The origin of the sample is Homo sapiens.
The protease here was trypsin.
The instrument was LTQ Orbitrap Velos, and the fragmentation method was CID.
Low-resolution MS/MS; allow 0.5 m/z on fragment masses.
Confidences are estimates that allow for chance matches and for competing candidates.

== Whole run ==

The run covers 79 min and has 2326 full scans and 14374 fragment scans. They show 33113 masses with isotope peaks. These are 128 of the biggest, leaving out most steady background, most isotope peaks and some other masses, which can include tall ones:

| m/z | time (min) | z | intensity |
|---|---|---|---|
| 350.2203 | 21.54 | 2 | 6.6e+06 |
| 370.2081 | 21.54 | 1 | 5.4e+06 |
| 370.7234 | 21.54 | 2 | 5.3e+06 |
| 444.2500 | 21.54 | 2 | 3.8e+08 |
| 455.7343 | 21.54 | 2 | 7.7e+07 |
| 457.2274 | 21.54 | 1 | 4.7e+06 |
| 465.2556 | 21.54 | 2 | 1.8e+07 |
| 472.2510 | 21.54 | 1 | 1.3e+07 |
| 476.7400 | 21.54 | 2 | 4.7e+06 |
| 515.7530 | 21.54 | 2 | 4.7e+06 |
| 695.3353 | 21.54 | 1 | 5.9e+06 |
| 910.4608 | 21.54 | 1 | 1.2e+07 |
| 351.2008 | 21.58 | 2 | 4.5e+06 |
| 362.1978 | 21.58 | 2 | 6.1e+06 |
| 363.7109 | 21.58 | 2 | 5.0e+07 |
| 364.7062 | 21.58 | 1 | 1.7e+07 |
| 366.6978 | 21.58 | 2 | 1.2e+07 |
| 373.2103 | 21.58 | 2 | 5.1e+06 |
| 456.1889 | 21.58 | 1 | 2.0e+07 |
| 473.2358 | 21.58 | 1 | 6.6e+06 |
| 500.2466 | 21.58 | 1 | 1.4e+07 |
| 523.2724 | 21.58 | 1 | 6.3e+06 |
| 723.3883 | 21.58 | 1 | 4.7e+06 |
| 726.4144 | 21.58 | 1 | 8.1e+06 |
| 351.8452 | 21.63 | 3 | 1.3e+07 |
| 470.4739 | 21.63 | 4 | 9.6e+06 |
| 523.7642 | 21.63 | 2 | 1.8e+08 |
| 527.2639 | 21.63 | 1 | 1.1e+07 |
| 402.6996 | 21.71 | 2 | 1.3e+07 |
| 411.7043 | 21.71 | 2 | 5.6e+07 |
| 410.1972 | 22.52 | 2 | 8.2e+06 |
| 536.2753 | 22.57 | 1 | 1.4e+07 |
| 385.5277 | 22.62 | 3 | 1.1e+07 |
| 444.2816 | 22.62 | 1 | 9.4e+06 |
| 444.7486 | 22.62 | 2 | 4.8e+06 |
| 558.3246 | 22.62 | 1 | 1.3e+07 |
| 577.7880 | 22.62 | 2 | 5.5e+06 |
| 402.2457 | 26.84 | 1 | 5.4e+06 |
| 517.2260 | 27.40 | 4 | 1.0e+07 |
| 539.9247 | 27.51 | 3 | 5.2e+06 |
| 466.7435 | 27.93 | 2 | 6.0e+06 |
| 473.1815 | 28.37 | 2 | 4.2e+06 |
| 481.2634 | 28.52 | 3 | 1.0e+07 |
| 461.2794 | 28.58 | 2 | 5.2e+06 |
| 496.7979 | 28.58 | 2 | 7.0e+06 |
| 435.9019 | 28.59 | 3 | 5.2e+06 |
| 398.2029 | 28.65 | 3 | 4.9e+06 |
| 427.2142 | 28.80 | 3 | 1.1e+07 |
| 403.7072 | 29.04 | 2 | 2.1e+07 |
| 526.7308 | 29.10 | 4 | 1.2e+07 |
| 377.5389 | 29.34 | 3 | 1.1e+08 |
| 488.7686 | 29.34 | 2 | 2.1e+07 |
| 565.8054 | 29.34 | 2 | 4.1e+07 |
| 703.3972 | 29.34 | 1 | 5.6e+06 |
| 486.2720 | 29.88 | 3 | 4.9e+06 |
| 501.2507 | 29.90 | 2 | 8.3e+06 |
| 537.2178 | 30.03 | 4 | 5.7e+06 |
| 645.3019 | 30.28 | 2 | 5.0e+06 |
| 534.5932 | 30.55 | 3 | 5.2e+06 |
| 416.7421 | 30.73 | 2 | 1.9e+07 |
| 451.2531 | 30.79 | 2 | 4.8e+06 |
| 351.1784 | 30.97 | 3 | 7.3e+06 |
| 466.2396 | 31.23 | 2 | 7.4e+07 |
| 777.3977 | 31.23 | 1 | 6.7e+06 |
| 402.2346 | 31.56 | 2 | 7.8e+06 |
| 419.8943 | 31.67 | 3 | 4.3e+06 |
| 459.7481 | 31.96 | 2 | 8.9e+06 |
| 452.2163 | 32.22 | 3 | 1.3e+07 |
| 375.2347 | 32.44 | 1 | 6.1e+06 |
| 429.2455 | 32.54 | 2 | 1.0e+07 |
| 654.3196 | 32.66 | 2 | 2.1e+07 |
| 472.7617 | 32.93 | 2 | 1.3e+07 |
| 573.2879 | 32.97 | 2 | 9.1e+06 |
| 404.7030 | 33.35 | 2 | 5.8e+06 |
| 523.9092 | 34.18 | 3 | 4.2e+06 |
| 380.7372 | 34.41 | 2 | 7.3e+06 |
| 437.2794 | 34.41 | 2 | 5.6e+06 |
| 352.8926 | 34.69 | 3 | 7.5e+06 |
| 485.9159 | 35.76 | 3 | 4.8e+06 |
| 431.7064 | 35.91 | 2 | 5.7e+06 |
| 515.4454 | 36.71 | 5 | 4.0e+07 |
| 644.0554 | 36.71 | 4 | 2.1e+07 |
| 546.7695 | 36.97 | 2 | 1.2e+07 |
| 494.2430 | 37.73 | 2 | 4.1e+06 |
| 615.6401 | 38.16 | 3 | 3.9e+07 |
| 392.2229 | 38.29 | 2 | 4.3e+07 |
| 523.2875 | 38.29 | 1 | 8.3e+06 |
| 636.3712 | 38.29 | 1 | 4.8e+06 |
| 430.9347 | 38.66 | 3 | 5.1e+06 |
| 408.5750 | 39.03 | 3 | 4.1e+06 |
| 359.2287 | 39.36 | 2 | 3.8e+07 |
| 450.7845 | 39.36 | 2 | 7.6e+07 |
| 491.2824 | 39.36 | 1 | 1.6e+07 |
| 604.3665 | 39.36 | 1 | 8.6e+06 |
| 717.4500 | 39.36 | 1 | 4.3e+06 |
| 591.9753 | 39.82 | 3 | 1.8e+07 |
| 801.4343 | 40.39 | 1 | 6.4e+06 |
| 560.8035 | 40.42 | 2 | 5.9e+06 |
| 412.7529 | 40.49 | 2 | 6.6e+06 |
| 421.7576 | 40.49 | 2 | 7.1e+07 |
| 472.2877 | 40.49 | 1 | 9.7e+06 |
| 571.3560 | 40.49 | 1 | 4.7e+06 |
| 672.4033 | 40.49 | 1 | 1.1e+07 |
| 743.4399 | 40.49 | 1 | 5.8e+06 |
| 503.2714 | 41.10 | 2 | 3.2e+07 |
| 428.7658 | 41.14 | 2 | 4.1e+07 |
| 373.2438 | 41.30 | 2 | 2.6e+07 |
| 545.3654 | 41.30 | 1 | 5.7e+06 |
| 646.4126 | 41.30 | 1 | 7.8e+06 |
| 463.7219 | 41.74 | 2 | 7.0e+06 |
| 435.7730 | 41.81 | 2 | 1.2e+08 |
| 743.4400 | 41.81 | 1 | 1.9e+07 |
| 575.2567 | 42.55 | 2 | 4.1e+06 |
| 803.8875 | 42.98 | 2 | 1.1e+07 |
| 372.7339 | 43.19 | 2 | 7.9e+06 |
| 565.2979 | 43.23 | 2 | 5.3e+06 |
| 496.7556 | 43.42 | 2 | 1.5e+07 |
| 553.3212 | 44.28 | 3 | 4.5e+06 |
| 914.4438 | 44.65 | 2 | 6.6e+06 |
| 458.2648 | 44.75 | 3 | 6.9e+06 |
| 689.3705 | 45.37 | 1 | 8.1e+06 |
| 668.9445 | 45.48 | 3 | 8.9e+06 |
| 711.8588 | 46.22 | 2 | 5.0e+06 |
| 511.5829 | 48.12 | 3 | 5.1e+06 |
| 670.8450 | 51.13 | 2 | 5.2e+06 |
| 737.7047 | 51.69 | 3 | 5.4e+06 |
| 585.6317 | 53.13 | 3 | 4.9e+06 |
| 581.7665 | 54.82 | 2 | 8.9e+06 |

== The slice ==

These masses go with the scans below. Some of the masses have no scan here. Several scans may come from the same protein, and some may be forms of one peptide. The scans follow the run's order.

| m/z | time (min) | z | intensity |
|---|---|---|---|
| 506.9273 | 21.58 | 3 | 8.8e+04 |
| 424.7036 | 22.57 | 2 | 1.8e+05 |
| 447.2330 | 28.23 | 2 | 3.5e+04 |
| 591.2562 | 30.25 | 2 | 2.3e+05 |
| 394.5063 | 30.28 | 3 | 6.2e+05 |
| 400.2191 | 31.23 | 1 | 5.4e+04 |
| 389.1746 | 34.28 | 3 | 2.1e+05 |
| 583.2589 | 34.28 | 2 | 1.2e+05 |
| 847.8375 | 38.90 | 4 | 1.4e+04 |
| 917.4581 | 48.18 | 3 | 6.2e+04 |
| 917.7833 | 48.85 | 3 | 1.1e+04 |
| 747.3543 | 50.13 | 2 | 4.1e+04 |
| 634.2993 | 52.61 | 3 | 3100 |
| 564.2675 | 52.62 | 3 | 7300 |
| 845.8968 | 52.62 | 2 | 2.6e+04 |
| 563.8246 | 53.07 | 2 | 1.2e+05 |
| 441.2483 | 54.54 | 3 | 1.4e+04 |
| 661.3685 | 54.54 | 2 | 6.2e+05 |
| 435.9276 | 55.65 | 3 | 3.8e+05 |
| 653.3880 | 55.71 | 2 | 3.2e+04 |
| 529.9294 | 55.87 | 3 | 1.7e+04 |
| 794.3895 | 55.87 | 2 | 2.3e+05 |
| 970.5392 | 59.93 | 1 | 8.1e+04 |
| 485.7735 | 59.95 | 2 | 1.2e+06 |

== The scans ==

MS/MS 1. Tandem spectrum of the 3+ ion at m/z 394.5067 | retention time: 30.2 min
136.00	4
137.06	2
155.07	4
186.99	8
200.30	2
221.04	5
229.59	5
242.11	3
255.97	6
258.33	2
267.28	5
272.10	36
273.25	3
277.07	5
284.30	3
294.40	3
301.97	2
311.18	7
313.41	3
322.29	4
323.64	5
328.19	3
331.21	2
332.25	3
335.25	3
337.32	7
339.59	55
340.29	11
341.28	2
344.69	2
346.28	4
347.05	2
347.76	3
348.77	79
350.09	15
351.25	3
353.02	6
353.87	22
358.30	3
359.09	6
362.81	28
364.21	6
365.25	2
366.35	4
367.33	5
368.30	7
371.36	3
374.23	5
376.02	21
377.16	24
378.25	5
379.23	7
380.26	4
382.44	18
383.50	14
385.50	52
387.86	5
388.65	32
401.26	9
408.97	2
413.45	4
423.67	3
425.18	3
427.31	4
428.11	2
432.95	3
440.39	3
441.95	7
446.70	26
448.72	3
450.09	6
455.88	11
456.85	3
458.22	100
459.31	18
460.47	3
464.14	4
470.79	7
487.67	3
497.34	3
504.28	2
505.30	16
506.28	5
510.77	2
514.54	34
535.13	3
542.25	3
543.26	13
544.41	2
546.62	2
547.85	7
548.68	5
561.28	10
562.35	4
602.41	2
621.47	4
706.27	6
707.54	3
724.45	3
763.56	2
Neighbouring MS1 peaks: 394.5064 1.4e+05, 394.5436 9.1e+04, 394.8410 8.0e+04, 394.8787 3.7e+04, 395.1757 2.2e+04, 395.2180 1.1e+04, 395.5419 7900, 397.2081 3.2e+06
Matched peaks: y4 or y7++ 458.22, y2 272.10, precursor-H2O+++ 388.65, b5++ 362.81, b7-H2O++ 446.70, b5-H2O++ 353.87, b6-H2O++ 382.44, b4-H2O 543.26, b7++ 455.88, b4 561.28, y3 401.26, immonium Y 136.00, b4 iso1 562.35, b4-H2O iso1 544.41
Putative IDs:
* EHM(+15.99)FYGEPR (0.95)
Source protein: Melanoma-associated antigen 9 (MAGEA9, P43362)

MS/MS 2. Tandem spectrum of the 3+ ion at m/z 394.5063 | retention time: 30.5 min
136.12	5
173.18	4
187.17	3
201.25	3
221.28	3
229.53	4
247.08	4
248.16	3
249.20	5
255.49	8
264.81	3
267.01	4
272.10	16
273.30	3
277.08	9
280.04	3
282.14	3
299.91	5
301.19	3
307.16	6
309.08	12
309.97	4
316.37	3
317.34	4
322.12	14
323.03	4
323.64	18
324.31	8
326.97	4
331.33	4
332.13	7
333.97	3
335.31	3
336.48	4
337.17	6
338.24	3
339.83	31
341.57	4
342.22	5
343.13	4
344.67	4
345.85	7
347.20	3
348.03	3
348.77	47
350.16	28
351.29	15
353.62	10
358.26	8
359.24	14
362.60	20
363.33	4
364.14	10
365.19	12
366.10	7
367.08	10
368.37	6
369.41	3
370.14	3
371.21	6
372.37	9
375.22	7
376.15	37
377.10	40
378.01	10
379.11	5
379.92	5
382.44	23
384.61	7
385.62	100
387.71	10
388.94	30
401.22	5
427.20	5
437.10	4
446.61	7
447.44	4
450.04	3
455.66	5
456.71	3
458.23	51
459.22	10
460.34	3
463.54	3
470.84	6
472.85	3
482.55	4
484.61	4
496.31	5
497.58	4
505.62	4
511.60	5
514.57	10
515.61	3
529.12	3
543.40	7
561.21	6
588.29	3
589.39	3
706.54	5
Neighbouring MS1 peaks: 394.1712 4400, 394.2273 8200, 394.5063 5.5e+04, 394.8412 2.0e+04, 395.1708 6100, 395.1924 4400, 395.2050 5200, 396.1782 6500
The same precursor as scan 1 and at about the same time. Recurring here: that scan's b4, b5++, y2 and y3.
Matched peaks: y4 or y7++ 458.23, precursor-H2O+++ 388.94, b6-H2O++ 382.44, b5++ 362.60, y2 272.10, b5-H2O++ 353.62, b4 561.21, y3 401.22, immonium Y 136.12
Putative IDs:
* EHM(+15.99)FYGEPR (0.90)
Source protein: Melanoma-associated antigen 9 (MAGEA9, P43362)

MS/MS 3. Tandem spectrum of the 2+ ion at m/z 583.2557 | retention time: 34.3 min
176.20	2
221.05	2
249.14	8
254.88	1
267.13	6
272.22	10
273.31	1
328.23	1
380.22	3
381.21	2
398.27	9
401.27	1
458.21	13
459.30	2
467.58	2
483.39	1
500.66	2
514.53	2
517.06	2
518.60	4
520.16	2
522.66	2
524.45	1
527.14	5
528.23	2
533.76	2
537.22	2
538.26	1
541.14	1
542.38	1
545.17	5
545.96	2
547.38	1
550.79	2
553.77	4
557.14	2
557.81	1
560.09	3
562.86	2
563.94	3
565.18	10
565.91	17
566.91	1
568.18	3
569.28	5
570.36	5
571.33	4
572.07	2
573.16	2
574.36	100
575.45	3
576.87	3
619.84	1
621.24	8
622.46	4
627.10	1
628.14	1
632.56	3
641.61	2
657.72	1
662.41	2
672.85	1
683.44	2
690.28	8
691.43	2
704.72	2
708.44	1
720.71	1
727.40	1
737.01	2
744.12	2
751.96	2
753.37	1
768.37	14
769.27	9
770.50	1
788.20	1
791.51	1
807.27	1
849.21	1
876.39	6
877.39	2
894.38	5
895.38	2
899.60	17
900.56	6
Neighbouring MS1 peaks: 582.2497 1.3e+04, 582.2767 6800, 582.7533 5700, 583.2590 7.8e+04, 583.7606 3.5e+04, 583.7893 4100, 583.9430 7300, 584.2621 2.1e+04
Matched peaks: precursor-H2O++ 574.36, y7 899.60, y6 768.37, y4 458.21, y2 272.22, y6 iso1 769.27, b3 398.27, b2-H2O 249.14, b5-H2O 690.28, y5 621.24, y7 iso1 900.56, b2 267.13, b7-H2O 876.39, b7 894.38, b4 545.17, b4-H2O 527.14, b3-H2O 380.22, y4 iso1 459.30, b7 iso1 895.38, b7-H2O iso1 877.39, b4-H2O iso1 528.23, b5-H2O iso1 691.43
Putative IDs:
* EHMFYGEPR (0.99)
Source protein: Melanoma-associated antigen 9 (MAGEA9, P43362)

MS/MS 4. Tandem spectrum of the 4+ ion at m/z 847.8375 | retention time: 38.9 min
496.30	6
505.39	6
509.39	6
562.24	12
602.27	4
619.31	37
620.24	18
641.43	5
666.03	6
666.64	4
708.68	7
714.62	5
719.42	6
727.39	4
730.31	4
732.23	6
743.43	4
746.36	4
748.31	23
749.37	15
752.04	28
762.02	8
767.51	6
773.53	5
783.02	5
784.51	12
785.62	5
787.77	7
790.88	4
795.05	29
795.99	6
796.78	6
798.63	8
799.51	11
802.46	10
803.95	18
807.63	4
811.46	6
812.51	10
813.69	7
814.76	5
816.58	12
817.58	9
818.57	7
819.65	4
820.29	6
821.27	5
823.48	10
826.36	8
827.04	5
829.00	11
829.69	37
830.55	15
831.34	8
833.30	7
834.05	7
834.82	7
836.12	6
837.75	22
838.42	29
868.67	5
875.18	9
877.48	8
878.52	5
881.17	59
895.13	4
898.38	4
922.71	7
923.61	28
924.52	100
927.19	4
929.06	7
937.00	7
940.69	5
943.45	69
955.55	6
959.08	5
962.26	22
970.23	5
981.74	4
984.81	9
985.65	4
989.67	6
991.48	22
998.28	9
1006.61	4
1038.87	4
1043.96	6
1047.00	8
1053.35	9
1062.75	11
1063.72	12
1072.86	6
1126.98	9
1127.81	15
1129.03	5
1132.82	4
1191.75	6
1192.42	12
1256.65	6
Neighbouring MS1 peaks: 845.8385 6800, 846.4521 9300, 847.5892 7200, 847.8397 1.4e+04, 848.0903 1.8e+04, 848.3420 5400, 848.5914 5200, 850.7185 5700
Matched peaks: b22+++ 881.17, y6 619.31, y7 748.31, b21+++ 837.75, y6 iso1 620.24, y5 562.24, b14-H2O++ 816.58, b18++ 1062.75, y14++ 812.51, b19++ 1126.98, b17++ 998.28, y8 877.48, b4 496.30, y8 iso1 878.52
Putative IDs:
* SHRDPFFGGM(+15.99)TRDEDDDEEEEEEGGSWGR with an M+1 precursor (0.98)
Source protein: HCLS1-associated protein X-1 (HAX1, O00165)

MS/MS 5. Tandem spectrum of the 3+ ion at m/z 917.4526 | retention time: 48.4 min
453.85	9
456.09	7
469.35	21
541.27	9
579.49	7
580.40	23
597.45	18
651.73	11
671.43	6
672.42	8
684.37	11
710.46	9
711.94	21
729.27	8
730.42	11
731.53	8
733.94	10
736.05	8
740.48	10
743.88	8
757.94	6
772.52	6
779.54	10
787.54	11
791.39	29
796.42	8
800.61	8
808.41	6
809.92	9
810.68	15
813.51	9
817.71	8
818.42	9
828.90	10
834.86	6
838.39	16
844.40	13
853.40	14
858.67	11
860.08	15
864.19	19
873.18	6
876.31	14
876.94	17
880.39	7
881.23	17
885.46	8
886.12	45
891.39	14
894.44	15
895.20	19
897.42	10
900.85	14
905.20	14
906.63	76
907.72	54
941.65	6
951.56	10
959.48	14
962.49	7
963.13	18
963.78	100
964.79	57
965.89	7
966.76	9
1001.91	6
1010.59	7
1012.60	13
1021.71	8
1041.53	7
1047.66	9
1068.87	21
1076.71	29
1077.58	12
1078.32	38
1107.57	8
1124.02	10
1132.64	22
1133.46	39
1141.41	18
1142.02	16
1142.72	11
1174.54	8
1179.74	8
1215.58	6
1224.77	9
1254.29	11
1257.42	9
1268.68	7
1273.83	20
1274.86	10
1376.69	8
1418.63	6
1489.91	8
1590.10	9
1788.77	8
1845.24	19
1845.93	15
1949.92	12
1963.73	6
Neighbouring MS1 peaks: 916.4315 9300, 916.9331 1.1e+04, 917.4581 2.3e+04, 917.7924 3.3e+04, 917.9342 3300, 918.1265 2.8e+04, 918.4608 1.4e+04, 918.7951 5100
Matched peaks: y9 963.78, y8 906.63, y9 iso1 964.79, y8 iso1 907.72, y11 1133.46, y10 1076.71, y5-NH3 580.40, b21-H2O++ 1132.64, y4 469.35, b11 1273.83, y5 597.45, b21++ 1142.02, b16++ 894.44, y16++ 853.40, b8 959.48, b7 844.40, b23++ 1254.29, b11 iso1 1274.86, b15-H2O++ 828.90, y6 710.46, y8++ 453.85, b13-H2O++ 736.05, b14-H2O++ 800.61, b16-H2O++ 885.46, b10 1174.54, y19++ 1010.59, b18-H2O++ 962.49, y5-H2O 579.49, b8-H2O 941.65
Putative IDs:
* TREDNDLDSQVSQEGLGPVLQPQPK (0.99)
Source protein: HCLS1-associated protein X-1 (HAX1, O00165)

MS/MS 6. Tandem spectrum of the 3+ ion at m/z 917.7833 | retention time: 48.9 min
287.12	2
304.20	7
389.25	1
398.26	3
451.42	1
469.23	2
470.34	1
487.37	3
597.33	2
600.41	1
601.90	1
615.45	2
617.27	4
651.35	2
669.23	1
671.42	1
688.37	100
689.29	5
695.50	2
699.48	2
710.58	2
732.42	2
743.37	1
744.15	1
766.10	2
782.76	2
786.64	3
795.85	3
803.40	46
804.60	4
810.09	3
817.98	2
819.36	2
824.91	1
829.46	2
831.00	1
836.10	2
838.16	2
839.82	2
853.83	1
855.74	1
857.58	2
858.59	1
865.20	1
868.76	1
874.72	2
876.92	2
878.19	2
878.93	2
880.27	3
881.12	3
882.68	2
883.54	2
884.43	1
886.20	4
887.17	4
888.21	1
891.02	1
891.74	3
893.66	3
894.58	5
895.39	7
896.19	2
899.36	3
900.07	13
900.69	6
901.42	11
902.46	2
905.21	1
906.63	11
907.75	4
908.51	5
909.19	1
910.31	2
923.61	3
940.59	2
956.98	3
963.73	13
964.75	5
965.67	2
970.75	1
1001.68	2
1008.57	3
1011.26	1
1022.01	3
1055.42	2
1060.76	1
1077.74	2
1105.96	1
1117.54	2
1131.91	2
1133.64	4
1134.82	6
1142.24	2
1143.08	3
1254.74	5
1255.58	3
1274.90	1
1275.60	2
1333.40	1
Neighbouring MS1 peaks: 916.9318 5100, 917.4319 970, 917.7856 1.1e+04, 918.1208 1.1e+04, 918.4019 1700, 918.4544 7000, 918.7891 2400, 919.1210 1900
Relative to scan 5, this peptide measures about 0.99 Da heavier. Shared peaks include scan 5's b21++, b23++, y4, y6, y8 and y9.
Matched peaks: y9 963.73, y8 906.63, y9 iso1 964.75, b23++ 1254.74, y8 iso1 907.75, b5 617.27, b14++ 810.09, b17++ 923.61, y4 469.23, b21++ 1142.24, y6 710.58
Putative IDs:
* TREDN(+0.98)DLDSQVSQEGLGPVLQPQPK (0.75)
Source protein: HCLS1-associated protein X-1 (HAX1, O00165), if the peptide is right

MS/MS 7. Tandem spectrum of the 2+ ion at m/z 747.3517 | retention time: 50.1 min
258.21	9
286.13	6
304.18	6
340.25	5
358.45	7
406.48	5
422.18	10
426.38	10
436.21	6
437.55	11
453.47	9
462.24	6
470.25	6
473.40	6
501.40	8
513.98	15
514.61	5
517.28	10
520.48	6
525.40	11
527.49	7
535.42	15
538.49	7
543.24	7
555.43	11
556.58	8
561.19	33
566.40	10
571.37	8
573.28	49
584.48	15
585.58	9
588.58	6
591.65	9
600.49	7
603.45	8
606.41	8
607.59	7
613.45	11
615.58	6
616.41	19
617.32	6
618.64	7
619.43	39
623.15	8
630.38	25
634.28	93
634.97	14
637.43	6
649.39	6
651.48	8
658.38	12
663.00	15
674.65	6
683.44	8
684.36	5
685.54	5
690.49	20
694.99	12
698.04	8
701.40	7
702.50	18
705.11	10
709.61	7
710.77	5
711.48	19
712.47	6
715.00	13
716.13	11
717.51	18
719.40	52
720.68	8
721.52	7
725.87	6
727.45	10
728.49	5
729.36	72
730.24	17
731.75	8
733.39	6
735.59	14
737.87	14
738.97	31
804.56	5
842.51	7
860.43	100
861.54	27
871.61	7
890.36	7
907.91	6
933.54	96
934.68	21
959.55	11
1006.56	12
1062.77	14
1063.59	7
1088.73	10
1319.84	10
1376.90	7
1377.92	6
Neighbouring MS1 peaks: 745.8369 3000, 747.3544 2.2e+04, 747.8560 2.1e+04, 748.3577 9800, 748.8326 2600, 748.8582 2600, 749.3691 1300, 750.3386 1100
Matched peaks: y8 860.43, b8 933.54, b5 634.28, y5 561.19, y8 iso1 861.54, b8 iso1 934.68, y6 690.49, b5-H2O 616.41, b4 535.42, y9 959.55, y10 1088.73, b11 1319.84, b4-H2O 517.28, a5 606.41, y5-H2O 543.24, y8-H2O 842.51, y3-H2O 286.13, y3 304.18, b5-H2O iso1 617.32, b7 804.56
Putative IDs:
* LYEEVLGEEQEGV (0.99)
Source protein: Melanoma-associated antigen 9 (MAGEA9, P43362)

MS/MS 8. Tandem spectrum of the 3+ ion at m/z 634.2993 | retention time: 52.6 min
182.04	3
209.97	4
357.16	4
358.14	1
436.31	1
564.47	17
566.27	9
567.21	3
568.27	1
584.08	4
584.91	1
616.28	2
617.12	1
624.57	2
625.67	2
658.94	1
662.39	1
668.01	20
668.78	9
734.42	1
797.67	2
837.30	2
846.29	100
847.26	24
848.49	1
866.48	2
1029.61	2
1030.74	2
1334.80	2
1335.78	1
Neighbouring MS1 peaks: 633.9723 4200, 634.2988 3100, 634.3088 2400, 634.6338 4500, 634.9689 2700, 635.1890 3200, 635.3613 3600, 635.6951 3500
Matched peaks: y15++ 846.29, y11++ 668.01, y15+++ 564.47, y9++ 584.08, y8 1029.61, y7 866.48, y11 1334.80, y8 iso1 1030.74, y11 iso1 1335.78
Putative IDs:
* (-17.03)-QVPGSDPAHYEFLWGSK (0.90)
Source protein: Melanoma-associated antigen 9 (MAGEA9, P43362)

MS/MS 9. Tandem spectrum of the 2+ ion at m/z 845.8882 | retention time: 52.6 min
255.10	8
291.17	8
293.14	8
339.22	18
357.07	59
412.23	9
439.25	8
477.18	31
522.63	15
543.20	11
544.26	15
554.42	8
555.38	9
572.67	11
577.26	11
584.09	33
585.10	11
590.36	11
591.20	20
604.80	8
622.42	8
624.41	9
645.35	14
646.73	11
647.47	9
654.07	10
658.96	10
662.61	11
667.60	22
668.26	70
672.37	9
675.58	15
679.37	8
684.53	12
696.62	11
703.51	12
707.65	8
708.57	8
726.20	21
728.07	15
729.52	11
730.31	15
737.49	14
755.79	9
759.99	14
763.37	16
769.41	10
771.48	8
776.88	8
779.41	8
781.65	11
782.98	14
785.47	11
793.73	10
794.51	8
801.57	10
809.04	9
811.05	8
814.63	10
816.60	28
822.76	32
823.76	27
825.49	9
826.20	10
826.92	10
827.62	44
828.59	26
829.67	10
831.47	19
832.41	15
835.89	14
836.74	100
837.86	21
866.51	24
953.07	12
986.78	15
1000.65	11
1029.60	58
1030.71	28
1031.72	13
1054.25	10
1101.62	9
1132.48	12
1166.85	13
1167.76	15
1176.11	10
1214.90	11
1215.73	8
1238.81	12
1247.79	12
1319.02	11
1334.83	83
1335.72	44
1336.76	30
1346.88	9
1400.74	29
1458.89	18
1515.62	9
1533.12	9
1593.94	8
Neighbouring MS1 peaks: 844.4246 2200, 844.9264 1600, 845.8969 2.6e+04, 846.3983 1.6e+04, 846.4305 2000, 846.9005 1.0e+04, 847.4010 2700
Compared with scan 8, this peptide measures about 210.11 Da lighter. The peaks in common include scan 8's y7, y8, y9++, y11 and y11++.
Matched peaks: precursor-H2O++ 836.74, y11 1334.83, y11++ 668.26, b4 357.07, y8 1029.60, y11 iso1 1335.72, y9++ 584.09, y4 477.18, b12 1400.74, y8 iso1 1030.71, y7 866.51, b4-H2O 339.22, y6 737.49, y5 590.36, b8 825.49, b10 1101.62, y3 291.17, y14 1593.94
Putative IDs:
* PGSDPAHYEFLWGSK (0.99)
Source protein: Melanoma-associated antigen 9 (MAGEA9, P43362)

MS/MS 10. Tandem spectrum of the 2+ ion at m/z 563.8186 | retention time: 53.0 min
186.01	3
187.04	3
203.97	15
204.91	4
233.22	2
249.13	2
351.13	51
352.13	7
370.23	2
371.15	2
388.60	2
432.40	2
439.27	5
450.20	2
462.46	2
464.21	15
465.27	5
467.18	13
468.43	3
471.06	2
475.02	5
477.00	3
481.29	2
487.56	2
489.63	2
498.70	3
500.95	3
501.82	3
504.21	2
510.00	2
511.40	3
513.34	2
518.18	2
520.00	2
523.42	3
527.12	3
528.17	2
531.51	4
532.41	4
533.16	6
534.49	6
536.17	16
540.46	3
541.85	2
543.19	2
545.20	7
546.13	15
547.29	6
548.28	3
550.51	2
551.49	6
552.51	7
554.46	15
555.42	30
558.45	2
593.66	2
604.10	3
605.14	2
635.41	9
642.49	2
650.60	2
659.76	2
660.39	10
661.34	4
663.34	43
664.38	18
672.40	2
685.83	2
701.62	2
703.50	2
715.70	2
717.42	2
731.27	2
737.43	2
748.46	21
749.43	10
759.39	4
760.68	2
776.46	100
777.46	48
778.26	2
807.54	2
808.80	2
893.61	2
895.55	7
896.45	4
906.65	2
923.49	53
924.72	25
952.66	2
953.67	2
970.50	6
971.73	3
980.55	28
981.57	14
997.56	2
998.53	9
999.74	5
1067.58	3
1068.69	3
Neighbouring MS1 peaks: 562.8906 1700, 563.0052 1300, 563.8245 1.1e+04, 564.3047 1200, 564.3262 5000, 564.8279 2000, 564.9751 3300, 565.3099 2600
Matched peaks: b6 776.46, b7 923.49, y3 351.13, b6 iso1 777.46, b5 663.34, b8 980.55, a6 748.46, b5 iso1 664.38, y2 203.97, y4 464.21, b8 iso1 981.57, b3 467.18, y6 660.39, a5 635.41, y3 iso1 352.13, a7 895.55, y8 970.50, y4 iso1 465.27, a3 439.27, y6 iso1 661.34, b6-NH3 759.39, y2-NH3 187.04
Putative IDs:
* RYFPVIFGK (0.99)
Source protein: Melanoma-associated antigen 9 (MAGEA9, P43362)

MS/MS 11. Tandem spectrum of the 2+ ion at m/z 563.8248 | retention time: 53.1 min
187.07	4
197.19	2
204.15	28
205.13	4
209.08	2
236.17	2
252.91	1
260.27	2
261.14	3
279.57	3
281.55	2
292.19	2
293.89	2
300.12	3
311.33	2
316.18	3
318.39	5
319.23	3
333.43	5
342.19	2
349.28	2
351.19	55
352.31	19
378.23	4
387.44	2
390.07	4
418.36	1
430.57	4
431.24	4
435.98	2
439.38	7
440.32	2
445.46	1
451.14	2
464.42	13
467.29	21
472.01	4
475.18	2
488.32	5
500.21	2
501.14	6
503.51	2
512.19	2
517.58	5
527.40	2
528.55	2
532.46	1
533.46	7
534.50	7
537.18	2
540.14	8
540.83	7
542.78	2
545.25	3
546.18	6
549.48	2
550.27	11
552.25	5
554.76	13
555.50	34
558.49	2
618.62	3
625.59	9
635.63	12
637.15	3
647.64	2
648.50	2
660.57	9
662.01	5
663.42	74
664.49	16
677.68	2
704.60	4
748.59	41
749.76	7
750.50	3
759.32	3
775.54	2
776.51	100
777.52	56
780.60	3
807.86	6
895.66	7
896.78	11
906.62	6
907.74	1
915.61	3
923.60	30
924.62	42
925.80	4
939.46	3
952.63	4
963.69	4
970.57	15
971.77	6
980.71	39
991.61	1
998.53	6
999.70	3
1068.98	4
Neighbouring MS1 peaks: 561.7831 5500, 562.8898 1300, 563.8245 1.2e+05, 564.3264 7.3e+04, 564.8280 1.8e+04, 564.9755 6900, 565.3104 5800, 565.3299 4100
The same precursor as scan 10 and at about the same time. The peaks in common include that scan's b6, b7, b8, y2, y3, y4, y6 and y8.
Matched peaks: b6 776.51, b5 663.42, b6 iso1 777.52, y3 351.19, b8 980.71, b7 923.60, y2 204.15, b3 467.29, y3 iso1 352.31, b5 iso1 664.49, y8 970.57, y4 464.42, precursor-H2O++ 554.76, y6 660.57, a3 439.38, y8 iso1 971.77, b7-NH3 906.62, b7-NH3 iso1 907.74
Putative IDs:
* RYFPVIFGK (0.99)
Source protein: Melanoma-associated antigen 9 (MAGEA9, P43362)

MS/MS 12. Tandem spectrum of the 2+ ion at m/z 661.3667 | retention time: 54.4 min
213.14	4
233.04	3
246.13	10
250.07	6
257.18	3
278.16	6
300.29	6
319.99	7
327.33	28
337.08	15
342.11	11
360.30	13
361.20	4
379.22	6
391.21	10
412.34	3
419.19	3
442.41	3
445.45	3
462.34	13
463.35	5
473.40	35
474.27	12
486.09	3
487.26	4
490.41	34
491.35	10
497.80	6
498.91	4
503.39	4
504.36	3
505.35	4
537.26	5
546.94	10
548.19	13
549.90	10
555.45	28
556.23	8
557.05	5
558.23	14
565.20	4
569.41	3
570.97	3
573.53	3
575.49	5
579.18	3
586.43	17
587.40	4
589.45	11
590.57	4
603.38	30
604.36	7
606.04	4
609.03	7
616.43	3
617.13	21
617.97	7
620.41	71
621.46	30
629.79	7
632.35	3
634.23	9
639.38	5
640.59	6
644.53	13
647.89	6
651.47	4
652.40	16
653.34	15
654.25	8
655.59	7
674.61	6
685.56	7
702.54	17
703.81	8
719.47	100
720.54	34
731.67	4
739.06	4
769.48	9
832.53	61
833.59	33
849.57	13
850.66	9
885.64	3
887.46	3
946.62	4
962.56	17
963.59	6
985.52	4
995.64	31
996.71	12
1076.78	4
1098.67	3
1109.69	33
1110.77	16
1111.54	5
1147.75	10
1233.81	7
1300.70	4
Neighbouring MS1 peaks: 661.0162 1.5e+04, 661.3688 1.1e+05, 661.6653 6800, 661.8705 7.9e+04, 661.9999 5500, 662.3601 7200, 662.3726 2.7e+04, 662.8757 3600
Matched peaks: y6 719.47, y5 620.41, y7 832.53, y4 473.40, y6 iso1 720.54, b4 490.41, y7 iso1 833.59, y9 1109.69, y8 995.64, y5 iso1 621.46, b5 603.38, b3 327.33, y9++ 555.45, b6 702.54, b8 962.56, b5-NH3 586.43, y9 iso1 1110.77, precursor-H2O++ 652.40, b7 849.57, y3 360.30, a4 462.34, y4 iso1 474.27, y8 iso1 996.71, b4 iso1 491.35, y2 246.13, b10 1147.75, b5 iso1 604.36, b6-NH3 685.56, b8 iso1 963.59, a5 575.49, y3 iso1 361.20, b9 1076.78, b5-NH3 iso1 587.40
Putative IDs:
* VINYLVM(+15.99)LNAR (0.99)
Source protein: Melanoma-associated antigen 9 (MAGEA9, P43362)

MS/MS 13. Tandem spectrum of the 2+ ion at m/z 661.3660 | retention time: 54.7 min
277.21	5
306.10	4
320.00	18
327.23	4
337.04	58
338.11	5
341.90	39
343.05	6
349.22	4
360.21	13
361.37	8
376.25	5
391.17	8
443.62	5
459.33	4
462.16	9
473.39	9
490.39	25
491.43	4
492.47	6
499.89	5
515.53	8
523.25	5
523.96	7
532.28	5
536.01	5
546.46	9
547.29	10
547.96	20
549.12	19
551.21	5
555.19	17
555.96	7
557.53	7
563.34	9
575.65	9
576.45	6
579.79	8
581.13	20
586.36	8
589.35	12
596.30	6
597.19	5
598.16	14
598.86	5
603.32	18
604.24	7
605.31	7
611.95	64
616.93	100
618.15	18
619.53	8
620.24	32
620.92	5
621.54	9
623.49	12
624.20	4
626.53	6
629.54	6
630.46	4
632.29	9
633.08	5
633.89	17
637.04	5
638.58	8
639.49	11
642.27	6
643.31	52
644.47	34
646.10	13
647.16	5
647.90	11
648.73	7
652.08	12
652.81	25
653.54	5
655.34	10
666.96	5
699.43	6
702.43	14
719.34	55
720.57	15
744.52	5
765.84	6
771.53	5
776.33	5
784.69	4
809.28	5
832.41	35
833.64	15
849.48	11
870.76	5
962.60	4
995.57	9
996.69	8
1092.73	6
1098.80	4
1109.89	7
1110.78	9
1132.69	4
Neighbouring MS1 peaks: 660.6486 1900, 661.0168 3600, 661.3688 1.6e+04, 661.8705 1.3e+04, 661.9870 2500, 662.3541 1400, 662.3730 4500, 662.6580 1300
Same precursor as scan 12 and at about the same time. The peaks in common include that scan's b8, y3, y4, y5, y6, y7, y8 and y9++.
Matched peaks: y10++ 611.95, y6 719.34, y7 832.41, y5 620.24, b4 490.39, b5 603.32, y9++ 555.19, b6 702.43, y3 360.21, b7 849.48, a4 462.16, y8 995.57, y4 473.39, b5-NH3 586.36, b5 iso1 604.24, b4 iso1 491.43, b8 962.60, b3 327.23
Putative IDs:
* VINYLVM(+15.99)LNAR (0.99)
Source protein: Melanoma-associated antigen 9 (MAGEA9, P43362)

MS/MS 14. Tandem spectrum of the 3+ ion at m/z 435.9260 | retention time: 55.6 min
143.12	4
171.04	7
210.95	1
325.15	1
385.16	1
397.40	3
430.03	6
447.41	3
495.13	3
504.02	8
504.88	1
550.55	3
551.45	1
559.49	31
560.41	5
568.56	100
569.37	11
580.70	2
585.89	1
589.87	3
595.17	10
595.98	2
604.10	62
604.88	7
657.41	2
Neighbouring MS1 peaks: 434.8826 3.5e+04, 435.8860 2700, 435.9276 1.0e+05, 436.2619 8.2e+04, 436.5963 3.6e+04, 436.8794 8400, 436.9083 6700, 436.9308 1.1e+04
Matched peaks: y9++ 568.56, y10++ 604.10, y9-H2O++ 559.49, y10-H2O++ 595.17, y8++ 504.02, b2 171.04, precursor-H2O+++ 430.03, a2 143.12, y3 397.40, y7++ 447.41, y5 657.41
Putative IDs:
* VAELVHFLLHK (0.99)
Source protein: Melanoma-associated antigen 9 (MAGEA9, P43362)

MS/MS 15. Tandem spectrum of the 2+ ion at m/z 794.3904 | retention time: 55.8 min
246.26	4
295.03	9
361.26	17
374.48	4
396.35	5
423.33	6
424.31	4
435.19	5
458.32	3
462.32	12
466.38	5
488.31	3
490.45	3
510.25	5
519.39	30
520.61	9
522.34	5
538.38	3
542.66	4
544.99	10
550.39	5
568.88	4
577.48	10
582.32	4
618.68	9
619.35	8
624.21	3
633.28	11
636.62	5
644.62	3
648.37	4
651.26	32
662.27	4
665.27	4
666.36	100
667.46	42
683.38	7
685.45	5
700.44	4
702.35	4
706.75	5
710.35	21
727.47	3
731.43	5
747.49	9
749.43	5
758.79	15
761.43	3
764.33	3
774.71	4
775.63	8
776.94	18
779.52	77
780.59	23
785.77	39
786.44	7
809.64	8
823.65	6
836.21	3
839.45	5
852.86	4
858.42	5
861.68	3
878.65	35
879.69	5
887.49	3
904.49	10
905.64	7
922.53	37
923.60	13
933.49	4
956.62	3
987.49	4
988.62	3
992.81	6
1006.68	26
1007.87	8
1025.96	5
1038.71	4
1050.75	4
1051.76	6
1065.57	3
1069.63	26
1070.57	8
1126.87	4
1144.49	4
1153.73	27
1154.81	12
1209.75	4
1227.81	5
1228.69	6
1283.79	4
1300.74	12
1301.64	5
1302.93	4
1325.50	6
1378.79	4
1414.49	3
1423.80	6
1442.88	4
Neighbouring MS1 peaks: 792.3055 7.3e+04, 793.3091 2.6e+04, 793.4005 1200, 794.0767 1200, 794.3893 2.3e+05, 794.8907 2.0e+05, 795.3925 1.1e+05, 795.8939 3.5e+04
Matched peaks: y6 666.36, y7 779.52, y6 iso1 667.46, precursor-H2O++ 785.77, b8 922.53, y8 878.65, y11++ 651.26, y5 519.39, y10 1153.73, b9 1069.63, y9 1006.68, y7 iso1 780.59, b6 710.35, y3 361.26, b8 iso1 923.60, y10 iso1 1154.81, y4 462.32, y11 1300.74, y10++ 577.48, b8-H2O 904.49, y9 iso1 1007.87, b9 iso1 1070.57, b13-H2O 1423.80, y11 iso1 1301.64, b4 435.19, y8 iso1 879.69, b5 582.32, y2 246.26, y11-NH3 1283.79, y7-H2O 761.43
Putative IDs:
* ASEFM(+15.99)QVIFGTDVK (0.99)
Source protein: Melanoma-associated antigen 9 (MAGEA9, P43362)

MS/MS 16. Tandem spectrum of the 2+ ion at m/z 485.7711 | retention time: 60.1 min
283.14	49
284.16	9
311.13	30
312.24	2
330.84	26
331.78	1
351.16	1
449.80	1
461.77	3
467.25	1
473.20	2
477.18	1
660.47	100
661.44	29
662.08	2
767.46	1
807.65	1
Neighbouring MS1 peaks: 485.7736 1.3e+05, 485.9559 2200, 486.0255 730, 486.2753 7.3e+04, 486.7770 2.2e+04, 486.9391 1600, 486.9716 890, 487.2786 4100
Against scan 10, this peptide measures about 156.09 Da lighter. Shared peaks include that scan's y6. Moved by the same mass: scan 10's b3 to 311.13 (b2 here), b7 to 767.46 (b6 here).
Matched peaks: y6 660.47, a2 283.14, b2 311.13, y6 iso1 661.44, y6++ 330.84, b6 767.46
Putative IDs:
* YFPVIFGK (0.98)
Source protein: Melanoma-associated antigen 9 (MAGEA9, P43362)

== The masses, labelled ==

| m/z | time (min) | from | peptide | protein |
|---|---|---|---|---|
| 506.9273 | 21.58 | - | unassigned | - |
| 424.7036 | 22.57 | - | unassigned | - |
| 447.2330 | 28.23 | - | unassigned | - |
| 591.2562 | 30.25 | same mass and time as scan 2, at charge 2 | EHM(+15.99)FYGEPR | MAGEA9 |
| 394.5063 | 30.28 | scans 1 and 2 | EHM(+15.99)FYGEPR | MAGEA9 |
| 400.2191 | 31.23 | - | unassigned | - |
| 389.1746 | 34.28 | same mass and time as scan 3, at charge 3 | EHMFYGEPR | MAGEA9 |
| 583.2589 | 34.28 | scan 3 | EHMFYGEPR | MAGEA9 |
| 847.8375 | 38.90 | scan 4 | SHRDPFFGGM(+15.99)TRDEDDDEEEEEEGGSWGR with an M+1 precursor | HAX1 |
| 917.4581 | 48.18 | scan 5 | TREDNDLDSQVSQEGLGPVLQPQPK | HAX1 |
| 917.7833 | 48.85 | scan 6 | TREDN(+0.98)DLDSQVSQEGLGPVLQPQPK (uncertain) | HAX1, if the peptide is right |
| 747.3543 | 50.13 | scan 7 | LYEEVLGEEQEGV | MAGEA9 |
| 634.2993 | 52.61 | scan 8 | (-17.03)-QVPGSDPAHYEFLWGSK | MAGEA9 |
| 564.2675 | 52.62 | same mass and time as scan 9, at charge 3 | PGSDPAHYEFLWGSK | MAGEA9 |
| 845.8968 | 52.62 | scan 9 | PGSDPAHYEFLWGSK | MAGEA9 |
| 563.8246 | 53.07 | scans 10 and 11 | RYFPVIFGK | MAGEA9 |
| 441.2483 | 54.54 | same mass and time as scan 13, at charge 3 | VINYLVM(+15.99)LNAR | MAGEA9 |
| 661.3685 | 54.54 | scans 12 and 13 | VINYLVM(+15.99)LNAR | MAGEA9 |
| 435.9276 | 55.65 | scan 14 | VAELVHFLLHK | MAGEA9 |
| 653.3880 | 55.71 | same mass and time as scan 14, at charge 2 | VAELVHFLLHK | MAGEA9 |
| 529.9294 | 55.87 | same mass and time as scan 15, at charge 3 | ASEFM(+15.99)QVIFGTDVK | MAGEA9 |
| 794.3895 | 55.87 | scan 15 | ASEFM(+15.99)QVIFGTDVK | MAGEA9 |
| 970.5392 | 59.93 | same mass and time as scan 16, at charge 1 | YFPVIFGK | MAGEA9 |
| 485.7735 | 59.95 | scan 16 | YFPVIFGK | MAGEA9 |

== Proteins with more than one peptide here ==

- Scans 1, 2, 3, 7, 8, 9, 10, 11, 12, 13, 14, 15 and 16: 9 peptides of Melanoma-associated antigen 9 (MAGEA9, P43362). These scans cover residues 112-122, 144-166, 234-242, 259-275, 285-295 and 303-315 of its 315 residues.
- Scans 4 and 5: 2 peptides of HCLS1-associated protein X-1 (HAX1, O00165). These scans cover residues 18-46 and 181-205 of its 279 residues. Scan 6 may belong here too.